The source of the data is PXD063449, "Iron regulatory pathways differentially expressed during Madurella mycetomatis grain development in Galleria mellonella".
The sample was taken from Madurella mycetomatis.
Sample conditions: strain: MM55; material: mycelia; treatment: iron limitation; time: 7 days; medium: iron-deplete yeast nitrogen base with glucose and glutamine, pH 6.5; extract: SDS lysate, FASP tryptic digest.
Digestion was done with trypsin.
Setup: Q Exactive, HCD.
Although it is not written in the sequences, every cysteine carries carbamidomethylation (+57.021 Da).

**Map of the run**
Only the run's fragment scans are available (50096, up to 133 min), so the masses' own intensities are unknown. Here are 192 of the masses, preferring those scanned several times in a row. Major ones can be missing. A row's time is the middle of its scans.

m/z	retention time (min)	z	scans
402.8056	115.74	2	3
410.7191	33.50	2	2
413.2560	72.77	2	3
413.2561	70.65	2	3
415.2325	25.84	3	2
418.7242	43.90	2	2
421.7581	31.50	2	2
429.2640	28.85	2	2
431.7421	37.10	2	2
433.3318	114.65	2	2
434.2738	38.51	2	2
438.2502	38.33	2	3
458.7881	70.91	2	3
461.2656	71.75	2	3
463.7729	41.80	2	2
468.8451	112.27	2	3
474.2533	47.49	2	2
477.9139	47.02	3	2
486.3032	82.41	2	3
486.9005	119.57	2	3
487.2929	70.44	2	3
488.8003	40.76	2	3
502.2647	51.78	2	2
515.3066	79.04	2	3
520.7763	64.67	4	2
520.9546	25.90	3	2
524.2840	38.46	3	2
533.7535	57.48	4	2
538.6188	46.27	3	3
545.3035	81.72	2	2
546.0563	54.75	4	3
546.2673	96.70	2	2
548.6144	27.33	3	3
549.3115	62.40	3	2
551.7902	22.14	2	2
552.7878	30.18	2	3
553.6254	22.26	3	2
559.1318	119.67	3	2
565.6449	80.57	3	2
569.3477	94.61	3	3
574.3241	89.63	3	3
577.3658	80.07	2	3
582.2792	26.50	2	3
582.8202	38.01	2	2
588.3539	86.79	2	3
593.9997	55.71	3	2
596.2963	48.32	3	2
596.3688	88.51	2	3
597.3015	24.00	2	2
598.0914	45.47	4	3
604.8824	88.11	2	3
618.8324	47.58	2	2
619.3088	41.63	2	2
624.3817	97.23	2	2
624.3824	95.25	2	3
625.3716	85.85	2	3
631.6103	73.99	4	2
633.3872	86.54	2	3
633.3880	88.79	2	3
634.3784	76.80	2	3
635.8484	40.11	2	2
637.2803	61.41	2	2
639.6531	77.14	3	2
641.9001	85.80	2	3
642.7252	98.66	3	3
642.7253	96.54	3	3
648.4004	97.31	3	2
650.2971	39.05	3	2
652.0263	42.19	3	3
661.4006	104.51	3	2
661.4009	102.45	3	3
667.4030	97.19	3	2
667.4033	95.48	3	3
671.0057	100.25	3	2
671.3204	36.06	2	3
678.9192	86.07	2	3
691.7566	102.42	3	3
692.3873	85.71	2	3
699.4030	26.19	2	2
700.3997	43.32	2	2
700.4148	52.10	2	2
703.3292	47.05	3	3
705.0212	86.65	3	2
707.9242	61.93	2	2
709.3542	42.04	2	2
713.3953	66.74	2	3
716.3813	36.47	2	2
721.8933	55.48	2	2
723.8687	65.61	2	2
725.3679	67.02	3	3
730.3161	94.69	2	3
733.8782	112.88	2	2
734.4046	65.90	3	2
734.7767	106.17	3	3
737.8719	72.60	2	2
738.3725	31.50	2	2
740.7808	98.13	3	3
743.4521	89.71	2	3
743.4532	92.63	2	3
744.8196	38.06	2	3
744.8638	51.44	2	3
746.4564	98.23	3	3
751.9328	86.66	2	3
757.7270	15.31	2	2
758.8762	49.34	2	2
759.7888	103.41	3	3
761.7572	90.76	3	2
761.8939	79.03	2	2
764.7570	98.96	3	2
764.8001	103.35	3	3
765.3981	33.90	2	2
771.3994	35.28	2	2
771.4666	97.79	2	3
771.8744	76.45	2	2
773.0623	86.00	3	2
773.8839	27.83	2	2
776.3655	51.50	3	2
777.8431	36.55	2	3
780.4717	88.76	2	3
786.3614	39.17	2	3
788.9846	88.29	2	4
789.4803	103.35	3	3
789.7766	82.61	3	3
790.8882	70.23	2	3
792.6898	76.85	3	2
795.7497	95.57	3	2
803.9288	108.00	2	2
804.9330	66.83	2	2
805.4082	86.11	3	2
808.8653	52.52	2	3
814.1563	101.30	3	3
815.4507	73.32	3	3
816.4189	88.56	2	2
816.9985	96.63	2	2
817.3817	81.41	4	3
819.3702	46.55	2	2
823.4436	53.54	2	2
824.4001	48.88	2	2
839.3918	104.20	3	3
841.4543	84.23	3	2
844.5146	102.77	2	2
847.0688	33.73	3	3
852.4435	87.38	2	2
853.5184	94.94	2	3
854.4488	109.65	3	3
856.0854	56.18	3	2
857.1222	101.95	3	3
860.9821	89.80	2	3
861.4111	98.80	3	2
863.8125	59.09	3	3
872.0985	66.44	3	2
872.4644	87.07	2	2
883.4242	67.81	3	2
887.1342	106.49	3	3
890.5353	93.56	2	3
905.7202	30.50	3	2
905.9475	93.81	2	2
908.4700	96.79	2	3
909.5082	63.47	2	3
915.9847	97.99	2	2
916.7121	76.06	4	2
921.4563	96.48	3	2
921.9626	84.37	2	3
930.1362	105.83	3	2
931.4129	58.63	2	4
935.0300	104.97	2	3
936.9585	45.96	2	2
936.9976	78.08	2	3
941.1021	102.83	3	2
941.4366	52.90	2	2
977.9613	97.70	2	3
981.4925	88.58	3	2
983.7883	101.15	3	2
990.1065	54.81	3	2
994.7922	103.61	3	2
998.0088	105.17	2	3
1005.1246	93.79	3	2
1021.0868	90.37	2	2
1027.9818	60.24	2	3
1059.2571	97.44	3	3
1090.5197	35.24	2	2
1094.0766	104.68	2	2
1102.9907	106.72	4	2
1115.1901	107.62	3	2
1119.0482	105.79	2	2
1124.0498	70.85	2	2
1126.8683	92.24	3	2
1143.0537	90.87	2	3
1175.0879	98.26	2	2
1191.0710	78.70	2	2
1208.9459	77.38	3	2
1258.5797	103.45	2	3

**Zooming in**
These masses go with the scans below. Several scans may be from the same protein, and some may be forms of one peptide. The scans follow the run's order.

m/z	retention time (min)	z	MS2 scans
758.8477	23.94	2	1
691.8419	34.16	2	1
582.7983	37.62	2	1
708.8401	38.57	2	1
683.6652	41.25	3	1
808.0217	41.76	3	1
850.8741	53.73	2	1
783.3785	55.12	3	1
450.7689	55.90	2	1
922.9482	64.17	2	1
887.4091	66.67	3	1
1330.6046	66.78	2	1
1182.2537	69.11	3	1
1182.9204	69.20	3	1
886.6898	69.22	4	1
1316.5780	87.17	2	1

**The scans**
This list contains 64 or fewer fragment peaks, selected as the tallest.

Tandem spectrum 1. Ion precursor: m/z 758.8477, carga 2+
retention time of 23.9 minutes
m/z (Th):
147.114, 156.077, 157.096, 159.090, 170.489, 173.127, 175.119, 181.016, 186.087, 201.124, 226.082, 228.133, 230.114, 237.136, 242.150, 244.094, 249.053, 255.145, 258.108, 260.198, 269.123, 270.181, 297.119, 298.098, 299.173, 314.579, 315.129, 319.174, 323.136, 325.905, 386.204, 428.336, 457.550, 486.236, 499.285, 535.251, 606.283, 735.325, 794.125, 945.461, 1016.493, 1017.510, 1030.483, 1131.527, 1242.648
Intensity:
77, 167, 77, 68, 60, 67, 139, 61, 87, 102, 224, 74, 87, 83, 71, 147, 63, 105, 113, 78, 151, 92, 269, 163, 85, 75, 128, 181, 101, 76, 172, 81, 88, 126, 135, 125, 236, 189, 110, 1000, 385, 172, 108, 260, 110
Marked peaks: y1 +R at 175.119, y3 +GS at 319.174, y5 +SE at 535.251, y6 +A at 606.283, y7 +E at 735.325, y9 +PL at 945.461, y10 +A at 1016.493, y11 +D at 1131.527, b2 +EN at 244.094, b3 +A at 315.129, b2-H2O at 226.082, b3-H2O at 297.119, b3-NH3 at 298.098, internal NA at 186.087, internal AAD at 258.108
Possible identities: {"ENAADAPLEASEGSR": "99%"}

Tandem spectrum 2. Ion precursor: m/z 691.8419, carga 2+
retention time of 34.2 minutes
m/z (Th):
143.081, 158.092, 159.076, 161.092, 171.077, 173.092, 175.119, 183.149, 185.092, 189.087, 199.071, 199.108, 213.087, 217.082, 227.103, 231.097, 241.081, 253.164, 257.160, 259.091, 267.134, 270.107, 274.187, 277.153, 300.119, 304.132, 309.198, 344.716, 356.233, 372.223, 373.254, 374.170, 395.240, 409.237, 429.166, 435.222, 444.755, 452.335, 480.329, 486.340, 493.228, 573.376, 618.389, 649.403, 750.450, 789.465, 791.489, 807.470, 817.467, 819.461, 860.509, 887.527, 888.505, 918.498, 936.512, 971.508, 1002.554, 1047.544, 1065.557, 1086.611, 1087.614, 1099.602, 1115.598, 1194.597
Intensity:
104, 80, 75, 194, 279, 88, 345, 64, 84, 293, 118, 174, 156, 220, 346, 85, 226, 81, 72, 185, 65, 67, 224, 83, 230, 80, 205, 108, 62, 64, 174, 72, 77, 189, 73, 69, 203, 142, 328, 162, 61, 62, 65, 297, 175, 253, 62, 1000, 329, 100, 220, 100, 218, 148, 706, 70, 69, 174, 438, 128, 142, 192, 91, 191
Marked peaks: y1 +R at 175.119, y2 +V at 274.187, y3 +V at 373.254, y4 +L at 486.340, y5 +Y at 649.403, y6 +T at 750.450, y7 +G at 807.470, y8 +E at 936.512, y9 +E at 1065.557, y10 +E at 1194.597, b2 +TS at 189.087, y1-NH3 at 158.092, y2-NH3 at 257.160, y3-NH3 at 356.233, y7-H2O at 789.465, y8-H2O at 918.498, y9-H2O at 1047.544, b2-H2O at 171.077, b3-H2O at 300.119, b4-H2O at 429.166, a2 at 161.092, internal GT at 159.076, internal SE-H2O at 199.071, internal SE at 217.082, internal EE-CO at 231.097, internal EE-H2O at 241.081, internal EE at 259.091, internal YL at 277.153, internal GTYL at 435.222
Possible identities: {"TSEEEGTYLVVR": "99%"}

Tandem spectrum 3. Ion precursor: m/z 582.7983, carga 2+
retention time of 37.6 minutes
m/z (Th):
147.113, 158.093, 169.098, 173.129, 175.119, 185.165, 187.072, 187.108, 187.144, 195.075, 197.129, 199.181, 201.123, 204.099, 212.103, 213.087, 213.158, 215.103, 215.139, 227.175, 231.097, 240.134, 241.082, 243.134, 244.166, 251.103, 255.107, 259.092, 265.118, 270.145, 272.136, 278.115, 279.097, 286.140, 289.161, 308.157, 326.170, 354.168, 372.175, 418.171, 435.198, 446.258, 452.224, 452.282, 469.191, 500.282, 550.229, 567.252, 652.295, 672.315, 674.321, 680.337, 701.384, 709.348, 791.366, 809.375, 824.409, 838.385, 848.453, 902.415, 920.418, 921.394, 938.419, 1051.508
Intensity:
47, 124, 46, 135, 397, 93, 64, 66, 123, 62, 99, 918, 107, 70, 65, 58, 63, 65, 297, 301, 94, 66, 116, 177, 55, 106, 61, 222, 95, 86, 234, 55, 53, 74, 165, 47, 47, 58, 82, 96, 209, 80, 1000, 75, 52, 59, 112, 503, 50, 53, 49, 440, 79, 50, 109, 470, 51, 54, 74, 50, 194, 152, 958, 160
Marked peaks: y1 +R at 175.119, y2 +N at 289.161, y3 +Y at 452.224, y4 +D at 567.252, y5 +I at 680.337, y6 +E at 809.375, y7 +E at 938.419, y8 +L at 1051.508, b2 +LL at 227.175, y1-NH3 at 158.093, y2-NH3 at 272.136, y3-NH3 at 435.198, y4-NH3 at 550.229, y6-H2O at 791.366, y7-H2O at 920.418, y7-NH3 at 921.394, a2 at 199.181, internal LE-CO at 215.139, internal EE-CO at 231.097, internal EE-H2O at 241.082, internal LE at 243.134, internal DY-CO at 251.103, internal EE at 259.092, internal YN at 278.115, internal DY at 279.097, internal LEE-H2O at 354.168, internal LEE at 372.175
Possible identities: {"LLEEIDYNR": "99%"}

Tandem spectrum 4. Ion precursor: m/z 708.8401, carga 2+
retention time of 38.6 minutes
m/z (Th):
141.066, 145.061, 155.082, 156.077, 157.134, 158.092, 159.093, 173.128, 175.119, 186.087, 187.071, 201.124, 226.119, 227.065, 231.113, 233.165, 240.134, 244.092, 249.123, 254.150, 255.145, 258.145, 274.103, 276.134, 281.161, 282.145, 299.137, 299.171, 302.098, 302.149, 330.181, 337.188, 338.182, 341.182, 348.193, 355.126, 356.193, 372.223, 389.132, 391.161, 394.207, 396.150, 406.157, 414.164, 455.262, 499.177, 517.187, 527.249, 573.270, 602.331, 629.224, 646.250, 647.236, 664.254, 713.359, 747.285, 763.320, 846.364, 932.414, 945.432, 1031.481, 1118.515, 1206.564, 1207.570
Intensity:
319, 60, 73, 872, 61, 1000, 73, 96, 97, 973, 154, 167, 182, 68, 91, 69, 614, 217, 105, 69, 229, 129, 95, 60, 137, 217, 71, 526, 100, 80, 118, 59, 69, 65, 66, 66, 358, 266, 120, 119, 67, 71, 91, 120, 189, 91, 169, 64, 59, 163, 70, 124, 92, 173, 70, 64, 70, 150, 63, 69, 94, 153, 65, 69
Marked peaks: y1 +H at 156.077, y2 +V at 255.145, y3 +T at 356.193, y4 +V at 455.262, y5 +F at 602.331, y9 at 1031.481, y10 +S at 1118.515, b2 +NA at 186.087, b3 +I at 299.171, y3-H2O at 338.182, y6-NH3 at 713.359, b3-H2O at 281.161, b3-NH3 at 282.145, a2 at 158.092, internal SG at 145.061, internal IS-CO at 173.128, internal GE at 187.071, internal IS at 201.124, internal ISG-H2O at 240.134, internal DQ at 244.092, internal ISG at 258.145, internal SGE at 274.103, internal QF at 276.134, internal GED at 302.098, internal FVT-H2O at 330.181, internal FVT at 348.193, internal SGED at 389.132, internal DQF at 391.161
Possible identities: {"NAISGEDQFVTVH": "99%"}

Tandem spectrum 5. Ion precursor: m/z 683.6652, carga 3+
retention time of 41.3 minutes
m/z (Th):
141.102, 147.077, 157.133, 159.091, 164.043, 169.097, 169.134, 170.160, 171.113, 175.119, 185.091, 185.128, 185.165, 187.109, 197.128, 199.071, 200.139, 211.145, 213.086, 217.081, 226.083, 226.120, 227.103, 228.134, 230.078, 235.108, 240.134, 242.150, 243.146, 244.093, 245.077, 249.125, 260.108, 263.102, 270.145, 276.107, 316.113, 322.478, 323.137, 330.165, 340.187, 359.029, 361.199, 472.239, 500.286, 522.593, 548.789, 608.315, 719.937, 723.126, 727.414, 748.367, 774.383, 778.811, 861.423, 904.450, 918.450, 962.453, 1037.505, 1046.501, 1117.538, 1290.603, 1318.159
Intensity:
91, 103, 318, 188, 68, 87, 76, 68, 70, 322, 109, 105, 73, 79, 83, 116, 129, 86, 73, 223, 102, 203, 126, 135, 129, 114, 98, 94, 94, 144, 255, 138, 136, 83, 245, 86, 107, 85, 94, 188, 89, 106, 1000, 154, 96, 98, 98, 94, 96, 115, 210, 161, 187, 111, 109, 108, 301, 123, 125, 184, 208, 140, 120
Marked peaks: y1 +R at 175.119, y2 +W at 361.199, y7 at 774.383, y8 +S at 861.423, y9 +G at 918.450, y10 +Q at 1046.501, y11 +A at 1117.538, b2 +AL at 185.128, a2 at 157.133, internal GAL at 242.150, W immonium at 159.091
Possible identities: {"ALNEFDNKAQGSGGALDWR": "90%"}

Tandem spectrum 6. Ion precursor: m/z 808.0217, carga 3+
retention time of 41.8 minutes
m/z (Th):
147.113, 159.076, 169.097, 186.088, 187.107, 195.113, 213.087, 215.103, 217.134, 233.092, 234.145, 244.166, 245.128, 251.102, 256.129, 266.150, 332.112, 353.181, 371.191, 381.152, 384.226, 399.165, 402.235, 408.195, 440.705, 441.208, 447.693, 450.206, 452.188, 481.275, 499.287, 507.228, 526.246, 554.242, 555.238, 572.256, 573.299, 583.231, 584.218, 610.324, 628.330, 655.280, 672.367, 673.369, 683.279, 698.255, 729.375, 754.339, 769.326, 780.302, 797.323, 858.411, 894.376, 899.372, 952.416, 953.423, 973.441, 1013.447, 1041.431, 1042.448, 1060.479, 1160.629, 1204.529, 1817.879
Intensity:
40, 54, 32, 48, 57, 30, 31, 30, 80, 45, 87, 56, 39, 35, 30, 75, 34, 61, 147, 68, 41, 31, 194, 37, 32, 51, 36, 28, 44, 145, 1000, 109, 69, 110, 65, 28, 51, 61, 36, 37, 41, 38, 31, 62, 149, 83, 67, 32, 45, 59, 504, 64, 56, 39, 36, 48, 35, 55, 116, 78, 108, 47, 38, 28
Marked peaks: y1 +K at 147.113, y2 +S at 234.145, y4 +PA at 402.235, y5 +P at 499.287, y6 +E at 628.330, y7 +T at 729.375, y8 +E at 858.411, y9 +D at 973.441, y10 +S at 1060.479, b2 +VD at 215.103, b5 +MAH at 554.242, b6 +E at 683.279, b7 +N at 797.323, b7²⁺ at 399.165, b8 +P at 894.376, b8²⁺ at 447.693, b9 +F at 1041.431, y4-H2O at 384.226, y5-H2O at 481.275, y6-H2O at 610.324, b7-NH3 at 780.302, a2 at 187.107, a5 at 526.246, a7 at 769.326, a9 at 1013.447, internal SA at 159.076, internal PA at 169.097, internal PP at 195.113, internal PF-CO at 217.134, internal YS-H2O at 233.092, internal PF at 245.128, internal YS at 251.102, internal PAS at 256.129, internal PPA at 266.150, internal PPAS at 353.181, internal HEN at 381.152, internal AHEN at 452.188
Possible identities: {"VDMAHENPFYSASDETEPPASK": "99%"}

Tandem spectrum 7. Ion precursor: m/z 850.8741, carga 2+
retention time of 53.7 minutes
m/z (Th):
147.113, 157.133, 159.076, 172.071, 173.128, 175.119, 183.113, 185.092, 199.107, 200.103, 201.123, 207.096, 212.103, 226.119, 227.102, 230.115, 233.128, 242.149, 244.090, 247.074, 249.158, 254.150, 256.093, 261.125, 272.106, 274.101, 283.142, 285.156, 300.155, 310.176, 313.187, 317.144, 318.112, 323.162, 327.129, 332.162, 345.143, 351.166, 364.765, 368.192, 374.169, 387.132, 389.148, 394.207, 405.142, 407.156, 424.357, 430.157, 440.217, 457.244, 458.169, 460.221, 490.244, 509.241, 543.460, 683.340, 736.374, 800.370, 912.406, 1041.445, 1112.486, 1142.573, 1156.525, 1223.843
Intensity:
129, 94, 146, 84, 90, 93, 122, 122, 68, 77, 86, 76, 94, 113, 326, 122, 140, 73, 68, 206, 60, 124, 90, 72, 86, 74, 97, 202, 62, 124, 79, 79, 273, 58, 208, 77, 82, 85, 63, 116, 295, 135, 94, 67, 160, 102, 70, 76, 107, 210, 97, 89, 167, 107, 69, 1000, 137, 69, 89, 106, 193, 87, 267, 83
Marked peaks: y1 +K at 147.113, y2 +Y at 310.176, y3 +F at 457.244, y5 +PE at 683.340, y7 +ND at 912.406, y8 +E at 1041.445, y9 +A at 1112.486, b2 +SA at 159.076, b4 +MD at 405.142, y3-NH3 at 440.217, b3-H2O at 272.106, b4-H2O at 387.132, b5-H2O at 458.169, internal DAL at 300.155, internal AMD at 318.112, internal NDP at 327.129, internal PEF at 374.169, internal AMDA at 389.148, internal AEND at 430.157
Possible identities: {"SAMDALAENDPEFYK": "99%"}

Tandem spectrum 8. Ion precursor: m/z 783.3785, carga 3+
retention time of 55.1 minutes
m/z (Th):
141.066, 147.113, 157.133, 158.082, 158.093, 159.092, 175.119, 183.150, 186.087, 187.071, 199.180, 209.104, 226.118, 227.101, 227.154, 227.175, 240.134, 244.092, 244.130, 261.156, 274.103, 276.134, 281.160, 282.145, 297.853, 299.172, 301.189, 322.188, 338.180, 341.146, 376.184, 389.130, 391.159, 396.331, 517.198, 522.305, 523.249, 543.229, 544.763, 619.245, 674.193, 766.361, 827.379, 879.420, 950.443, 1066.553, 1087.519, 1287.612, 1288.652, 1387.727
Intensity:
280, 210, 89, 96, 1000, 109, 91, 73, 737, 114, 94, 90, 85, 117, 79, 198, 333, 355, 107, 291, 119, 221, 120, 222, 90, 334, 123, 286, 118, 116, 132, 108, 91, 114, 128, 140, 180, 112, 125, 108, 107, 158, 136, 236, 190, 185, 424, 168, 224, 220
Against scan 4, this peptide measures about 931.45 Da heavier. The peaks in common include that scan's b2 and b3. Moved by the same mass: that scan's y1 to 1087.519 (y9 here).
Marked peaks: y1 +K at 147.113, y2 +N at 261.156, y3 +D at 376.184, y4 +F at 523.249, y7 +LNE at 879.420, y9 +HA at 1087.519, b2 +NA at 186.087, b3 +I at 299.172, y2-NH3 at 244.130, b3-H2O at 281.160, b3-NH3 at 282.145, a2 at 158.093, internal GE at 187.071, internal HA at 209.104, internal DQ at 244.092, internal SGE at 274.103, internal QF at 276.134, internal HAL at 322.188, internal TVH at 338.180, internal SGED at 389.130, internal DQF at 391.159
Possible identities: {"NAISGEDQFVTVHALNEFDNK": "99%"}

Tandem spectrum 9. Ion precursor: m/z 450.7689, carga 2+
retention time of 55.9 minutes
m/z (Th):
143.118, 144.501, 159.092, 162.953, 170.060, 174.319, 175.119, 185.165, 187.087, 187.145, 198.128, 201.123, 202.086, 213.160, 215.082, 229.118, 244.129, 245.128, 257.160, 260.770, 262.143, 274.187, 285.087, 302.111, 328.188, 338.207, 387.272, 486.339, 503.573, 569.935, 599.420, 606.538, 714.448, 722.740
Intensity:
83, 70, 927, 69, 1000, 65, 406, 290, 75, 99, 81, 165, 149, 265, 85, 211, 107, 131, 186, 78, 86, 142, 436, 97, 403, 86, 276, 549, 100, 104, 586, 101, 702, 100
Marked peaks: y1 +R at 175.119, y2 +V at 274.187, y3 +I at 387.272, y4 +V at 486.339, y5 +I at 599.420, y6 +D at 714.448, b2 +WD at 302.111, y2-NH3 at 257.160, internal IV-CO at 185.165, internal DI-CO at 201.123, internal IV at 213.160, internal DI at 229.118, internal DIV at 328.188, W immonium at 159.092
Possible identities: {"WDIVIVR": "99%"}

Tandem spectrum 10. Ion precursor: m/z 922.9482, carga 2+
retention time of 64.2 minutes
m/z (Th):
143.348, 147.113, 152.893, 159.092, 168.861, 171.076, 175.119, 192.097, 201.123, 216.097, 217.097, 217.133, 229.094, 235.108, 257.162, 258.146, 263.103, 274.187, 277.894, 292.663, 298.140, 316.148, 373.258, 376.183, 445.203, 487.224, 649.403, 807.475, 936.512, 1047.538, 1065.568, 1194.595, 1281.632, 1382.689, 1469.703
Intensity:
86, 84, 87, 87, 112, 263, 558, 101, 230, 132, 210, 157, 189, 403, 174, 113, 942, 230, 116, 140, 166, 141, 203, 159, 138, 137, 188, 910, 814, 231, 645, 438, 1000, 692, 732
Relative to scan 2, this peptide measures about 462.21 Da heavier. Recurring here: scan 2's y1, y2, y3, y5, y7, y8, y9 and y10.
Marked peaks: y1 +R at 175.119, y2 +V at 274.187, y3 +V at 373.258, y5 +YL at 649.403, y7 +GT at 807.475, y8 +E at 936.512, y9 +E at 1065.568, y10 +E at 1194.595, y11 +S at 1281.632, y12 +T at 1382.689, y13 +S at 1469.703, b2 +FD at 263.103, b3 +L at 376.183, y2-NH3 at 257.162, y9-H2O at 1047.538, b4-H2O at 445.203, a2 at 235.108, internal LS at 201.123, internal DLS-H2O at 298.140, internal DLS at 316.148
Possible identities: {"FDLSTSEEEGTYLVVR": "99%"}

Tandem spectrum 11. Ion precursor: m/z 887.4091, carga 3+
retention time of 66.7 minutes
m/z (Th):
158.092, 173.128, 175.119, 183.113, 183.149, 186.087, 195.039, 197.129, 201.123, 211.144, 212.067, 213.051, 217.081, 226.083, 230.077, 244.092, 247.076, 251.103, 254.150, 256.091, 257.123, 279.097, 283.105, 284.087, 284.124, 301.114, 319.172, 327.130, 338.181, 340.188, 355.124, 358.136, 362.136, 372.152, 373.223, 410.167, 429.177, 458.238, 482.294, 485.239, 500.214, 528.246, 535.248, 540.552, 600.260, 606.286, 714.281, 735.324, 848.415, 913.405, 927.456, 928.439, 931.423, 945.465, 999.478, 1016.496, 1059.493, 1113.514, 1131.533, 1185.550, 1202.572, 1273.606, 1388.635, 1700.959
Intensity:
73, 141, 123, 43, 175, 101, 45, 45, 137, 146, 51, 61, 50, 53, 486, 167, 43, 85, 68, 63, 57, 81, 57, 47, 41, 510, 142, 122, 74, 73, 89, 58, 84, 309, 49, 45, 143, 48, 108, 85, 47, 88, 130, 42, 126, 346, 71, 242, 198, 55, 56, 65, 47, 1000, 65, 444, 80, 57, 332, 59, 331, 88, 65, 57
Compared with scan 1, the neutral mass is about 1143.52 Da heavier. Recurring here: that scan's y1, y3, y5, y6, y7, y9, y10 and y11.
Marked peaks: y1 +R at 175.119, y3 +GS at 319.172, y5 +SE at 535.248, y6 +A at 606.286, y7 +E at 735.324, y8 +L at 848.415, y9 +P at 945.465, y10 +A at 1016.496, y11 +D at 1131.533, y12 +A at 1202.572, y13 +A at 1273.606, b2 +DN at 230.077, b3 +A at 301.114, b4 +A at 372.152, b5 +L at 485.239, b6 +D at 600.260, b9 +MVT at 931.423, y1-NH3 at 158.092, y9-H2O at 927.456, y9-NH3 at 928.439, y10-NH3 at 999.478, y11-H2O at 1113.514, y12-NH3 at 1185.550, b2-H2O at 212.067, b2-NH3 at 213.051, b3-H2O at 283.105, b3-NH3 at 284.087, b4-NH3 at 355.124, b7-NH3 at 714.281, b9-H2O at 913.405, internal VT-CO at 173.128, internal VT-H2O at 183.113, internal PL-CO at 183.149, internal NA at 186.087, internal VT at 201.123, internal PL at 211.144, internal SE at 217.081, internal NE-H2O at 226.083, internal NE at 244.092, internal DM at 247.076, internal NAA at 257.123, internal DAP at 284.124, internal PLE at 340.188, internal NEN at 358.136, internal NENA at 429.177
Possible identities: {"DNAALDMVTVNENAADAPLEASEGSR": "99%"}

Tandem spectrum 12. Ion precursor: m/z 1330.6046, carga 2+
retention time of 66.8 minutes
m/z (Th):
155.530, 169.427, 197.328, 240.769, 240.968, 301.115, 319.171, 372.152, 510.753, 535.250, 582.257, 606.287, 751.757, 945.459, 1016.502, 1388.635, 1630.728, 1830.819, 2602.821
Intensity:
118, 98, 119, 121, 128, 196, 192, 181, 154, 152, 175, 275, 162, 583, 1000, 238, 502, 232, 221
Same neutral mass as scan 11, in a different charge state and at about the same time. Recurring here: scan 11's b3, b4, y3, y5, y6, y9 and y10.
Marked peaks: y3 +GSR at 319.171, y5 +SE at 535.250, y6 +A at 606.287, y9 +PLE at 945.459, y10 +A at 1016.502, y16 at 1630.728, y18 +TV at 1830.819, b3 +DNA at 301.115, b4 +A at 372.152, b6-H2O at 582.257
Possible identities: {"DNAALDMVTVNENAADAPLEASEGSR": "90%"}

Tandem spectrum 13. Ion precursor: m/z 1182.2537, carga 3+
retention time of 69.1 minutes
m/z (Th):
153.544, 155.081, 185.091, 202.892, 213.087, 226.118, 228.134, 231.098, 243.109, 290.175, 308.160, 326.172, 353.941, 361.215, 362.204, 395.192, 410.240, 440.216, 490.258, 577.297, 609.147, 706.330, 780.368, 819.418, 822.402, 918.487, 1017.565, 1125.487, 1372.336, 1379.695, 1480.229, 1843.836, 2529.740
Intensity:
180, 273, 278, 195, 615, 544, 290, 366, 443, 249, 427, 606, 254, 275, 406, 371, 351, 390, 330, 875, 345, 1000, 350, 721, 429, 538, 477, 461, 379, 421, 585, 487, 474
Marked peaks: y3 +SQK at 362.204, y4 +Q at 490.258, y5 +S at 577.297, y6 +E at 706.330, y7 +I at 819.418, y8 +V at 918.487, y9 +V at 1017.565, b2 +ET at 231.098, b2-H2O at 213.087, b3-H2O at 326.172, b4-H2O at 440.216, internal PG at 155.081, internal QP at 226.118, internal IN at 228.134, internal NQ at 243.109, internal PGALA at 410.240
Possible identities: {"ETINQPGALAEEATYINHNFANQVVIESQSQK with an M+1 precursor": "50%", "ETINQPGALAEEATYINHN[+0.9840]FANQVVIESQSQK": "15%", "ETINQPGALAEEATYIN[+0.9840]HNFANQVVIESQSQK": "10%", "ETINQPGALAEEATYINHNFAN[+0.9840]QVVIESQSQK": "10%"}
Deamidation and a 13C precursor both add about 1 Da.

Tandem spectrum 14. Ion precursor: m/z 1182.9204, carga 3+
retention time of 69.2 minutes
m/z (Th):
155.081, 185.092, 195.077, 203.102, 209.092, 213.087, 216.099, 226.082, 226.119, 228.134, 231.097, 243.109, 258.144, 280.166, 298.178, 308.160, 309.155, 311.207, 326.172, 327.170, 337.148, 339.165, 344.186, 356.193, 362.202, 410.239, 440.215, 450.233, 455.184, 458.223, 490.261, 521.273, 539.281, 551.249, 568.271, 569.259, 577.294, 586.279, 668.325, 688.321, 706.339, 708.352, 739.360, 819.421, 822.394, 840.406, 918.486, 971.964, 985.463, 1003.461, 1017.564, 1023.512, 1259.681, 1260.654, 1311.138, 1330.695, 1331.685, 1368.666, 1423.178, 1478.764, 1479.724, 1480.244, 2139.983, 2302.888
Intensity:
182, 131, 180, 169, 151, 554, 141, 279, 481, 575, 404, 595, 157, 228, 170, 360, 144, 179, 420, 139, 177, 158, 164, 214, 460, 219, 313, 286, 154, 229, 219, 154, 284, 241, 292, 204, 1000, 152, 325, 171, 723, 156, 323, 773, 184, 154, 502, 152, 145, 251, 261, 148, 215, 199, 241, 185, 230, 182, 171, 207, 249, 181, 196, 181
Marked peaks: y3 +SQK at 362.202, y4 +Q at 490.261, y5 +S at 577.294, y6 +E at 706.339, y7 +I at 819.421, y8 +V at 918.486, y9 +V at 1017.564, y11 +N[+0.9840]Q at 1260.654, y12 +A at 1331.685, y13 +F at 1478.764, y23²⁺ at 1311.138, y27²⁺ at 1480.244, b2 +ET at 231.097, b3 +I at 344.186, b4 +N at 458.223, b5 +Q at 586.279, y2-NH3 at 258.144, y6-H2O at 688.321, y26-NH3²⁺ at 1423.178, b2-H2O at 213.087, b3-H2O at 326.172, b4-H2O at 440.215, b5-H2O at 568.271, b5-NH3 at 569.259, a2 at 203.102, internal PG at 155.081, internal SQ at 216.099, internal QP at 226.119, internal IN at 228.134, internal NQ at 243.109, internal INQ at 356.193, internal PGALA at 410.239, internal PGALAE at 539.281
Possible identities: {"ETINQPGALAEEATYINHNFAN[+0.9840]QVVIESQSQK with an M+2 precursor": "40%", "ETINQPGALAEEATYINHNFANQVVIESQSQK with an M+3 precursor": "40%", "ETINQPGALAEEATYINHNFANQ[+0.9840]VVIESQSQK with an M+2 precursor": "10%"}
Deamidation and a 13C precursor both add about 1 Da.

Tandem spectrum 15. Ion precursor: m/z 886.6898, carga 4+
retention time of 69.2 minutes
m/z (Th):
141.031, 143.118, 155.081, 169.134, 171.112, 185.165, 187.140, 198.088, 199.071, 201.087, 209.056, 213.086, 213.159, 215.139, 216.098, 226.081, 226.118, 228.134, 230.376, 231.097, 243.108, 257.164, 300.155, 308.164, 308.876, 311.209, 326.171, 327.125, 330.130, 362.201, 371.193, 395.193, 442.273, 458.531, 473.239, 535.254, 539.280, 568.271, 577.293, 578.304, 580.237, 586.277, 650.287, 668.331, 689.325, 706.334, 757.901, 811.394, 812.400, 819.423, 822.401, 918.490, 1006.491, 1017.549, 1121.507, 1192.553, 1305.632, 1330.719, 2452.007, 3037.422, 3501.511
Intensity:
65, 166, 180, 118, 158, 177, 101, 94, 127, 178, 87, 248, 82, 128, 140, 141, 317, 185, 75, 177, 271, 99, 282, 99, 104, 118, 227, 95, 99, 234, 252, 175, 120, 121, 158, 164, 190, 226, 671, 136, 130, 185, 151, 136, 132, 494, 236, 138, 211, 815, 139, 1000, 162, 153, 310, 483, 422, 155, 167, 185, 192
Marked peaks: y3 +SQK at 362.201, y5 +SQ at 577.293, y6 +E at 706.334, y7 +I at 819.423, y8 +V at 918.490, y9 +V at 1017.549, y12 +ANQ at 1330.719, b2 +ET at 231.097, b5 +INQ at 586.277, b8 +PGA at 811.394, y4-NH3 at 473.239, b2-H2O at 213.086, b3-H2O at 326.171, b5-H2O at 568.271, b28-NH3 at 3037.422, internal PGA at 226.118, internal AEE at 330.130, internal PGALAE at 539.280
Possible identities: {"ETINQPGALAEEATYINHNFANQVVIESQSQK": "90%"}

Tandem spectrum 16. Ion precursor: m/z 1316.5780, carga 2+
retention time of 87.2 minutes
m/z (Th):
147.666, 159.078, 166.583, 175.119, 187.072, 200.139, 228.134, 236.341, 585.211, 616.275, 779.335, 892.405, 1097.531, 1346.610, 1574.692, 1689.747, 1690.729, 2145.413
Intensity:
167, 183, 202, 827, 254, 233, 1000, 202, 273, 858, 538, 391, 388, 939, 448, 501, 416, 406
Marked peaks: y1 +R at 175.119, y4 +YYD at 616.275, y5 +Y at 779.335, y6 +L at 892.405, y10 at 1346.610, y12 +LD at 1574.692, y13 +D at 1689.747, b2 +LN at 228.134, a2 at 200.139, internal DA-CO at 159.078, internal DA at 187.072
Possible identities: {"LNLDADDGEDLDSYGFLYYYDR": "90%"}

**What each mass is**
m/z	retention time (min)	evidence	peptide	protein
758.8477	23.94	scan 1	ENAADAPLEASEGSR	Eukaryotic translation initiation factor 3 subunit D (A0A175VVV0)
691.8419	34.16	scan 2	TSEEEGTYLVVR	Eukaryotic translation initiation factor 3 subunit D (A0A175VVV0)
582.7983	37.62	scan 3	LLEEIDYNR	Eukaryotic translation initiation factor 3 subunit D (A0A175VVV0)
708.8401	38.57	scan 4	NAISGEDQFVTVH	Eukaryotic translation initiation factor 3 subunit D (A0A175VVV0)
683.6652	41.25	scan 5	ALNEFDNKAQGSGGALDWR	Eukaryotic translation initiation factor 3 subunit D (A0A175VVV0)
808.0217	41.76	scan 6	VDMAHENPFYSASDETEPPASK	Eukaryotic translation initiation factor 3 subunit D (A0A175VVV0)
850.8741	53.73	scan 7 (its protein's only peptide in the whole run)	SAMDALAENDPEFYK	Nucleolar complex protein 2 (A0A175WJX6) (rests on one peptide)
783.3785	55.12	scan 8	NAISGEDQFVTVHALNEFDNK	Eukaryotic translation initiation factor 3 subunit D (A0A175VVV0)
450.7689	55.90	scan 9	WDIVIVR	Eukaryotic translation initiation factor 3 subunit D (A0A175VVV0)
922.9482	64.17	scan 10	FDLSTSEEEGTYLVVR	Eukaryotic translation initiation factor 3 subunit D (A0A175VVV0)
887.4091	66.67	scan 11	DNAALDMVTVNENAADAPLEASEGSR	Eukaryotic translation initiation factor 3 subunit D (A0A175VVV0)
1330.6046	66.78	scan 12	DNAALDMVTVNENAADAPLEASEGSR	Eukaryotic translation initiation factor 3 subunit D (A0A175VVV0)
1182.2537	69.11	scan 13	ETINQPGALAEEATYINHNFANQVVIESQSQK with an M+1 precursor (uncertain)	Eukaryotic translation initiation factor 3 subunit D (A0A175VVV0)
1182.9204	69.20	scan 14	ETINQPGALAEEATYINHNFAN[+0.9840]QVVIESQSQK with an M+2 precursor (uncertain)	Eukaryotic translation initiation factor 3 subunit D (A0A175VVV0)
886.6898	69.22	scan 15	ETINQPGALAEEATYINHNFANQVVIESQSQK	Eukaryotic translation initiation factor 3 subunit D (A0A175VVV0)
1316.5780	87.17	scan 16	LNLDADDGEDLDSYGFLYYYDR	Eukaryotic translation initiation factor 3 subunit D (A0A175VVV0)

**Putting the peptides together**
- Scans 1, 2, 3, 4, 5, 6, 8, 9, 10, 11, 12, 13, 14, 15 and 16: 12 peptides of Eukaryotic translation initiation factor 3 subunit D (MMYC01_209418, A0A175VVV0). These scans cover residues 195-203, 207-228, 291-297, 308-387, 394-409 and 418-449 of its 585 residues.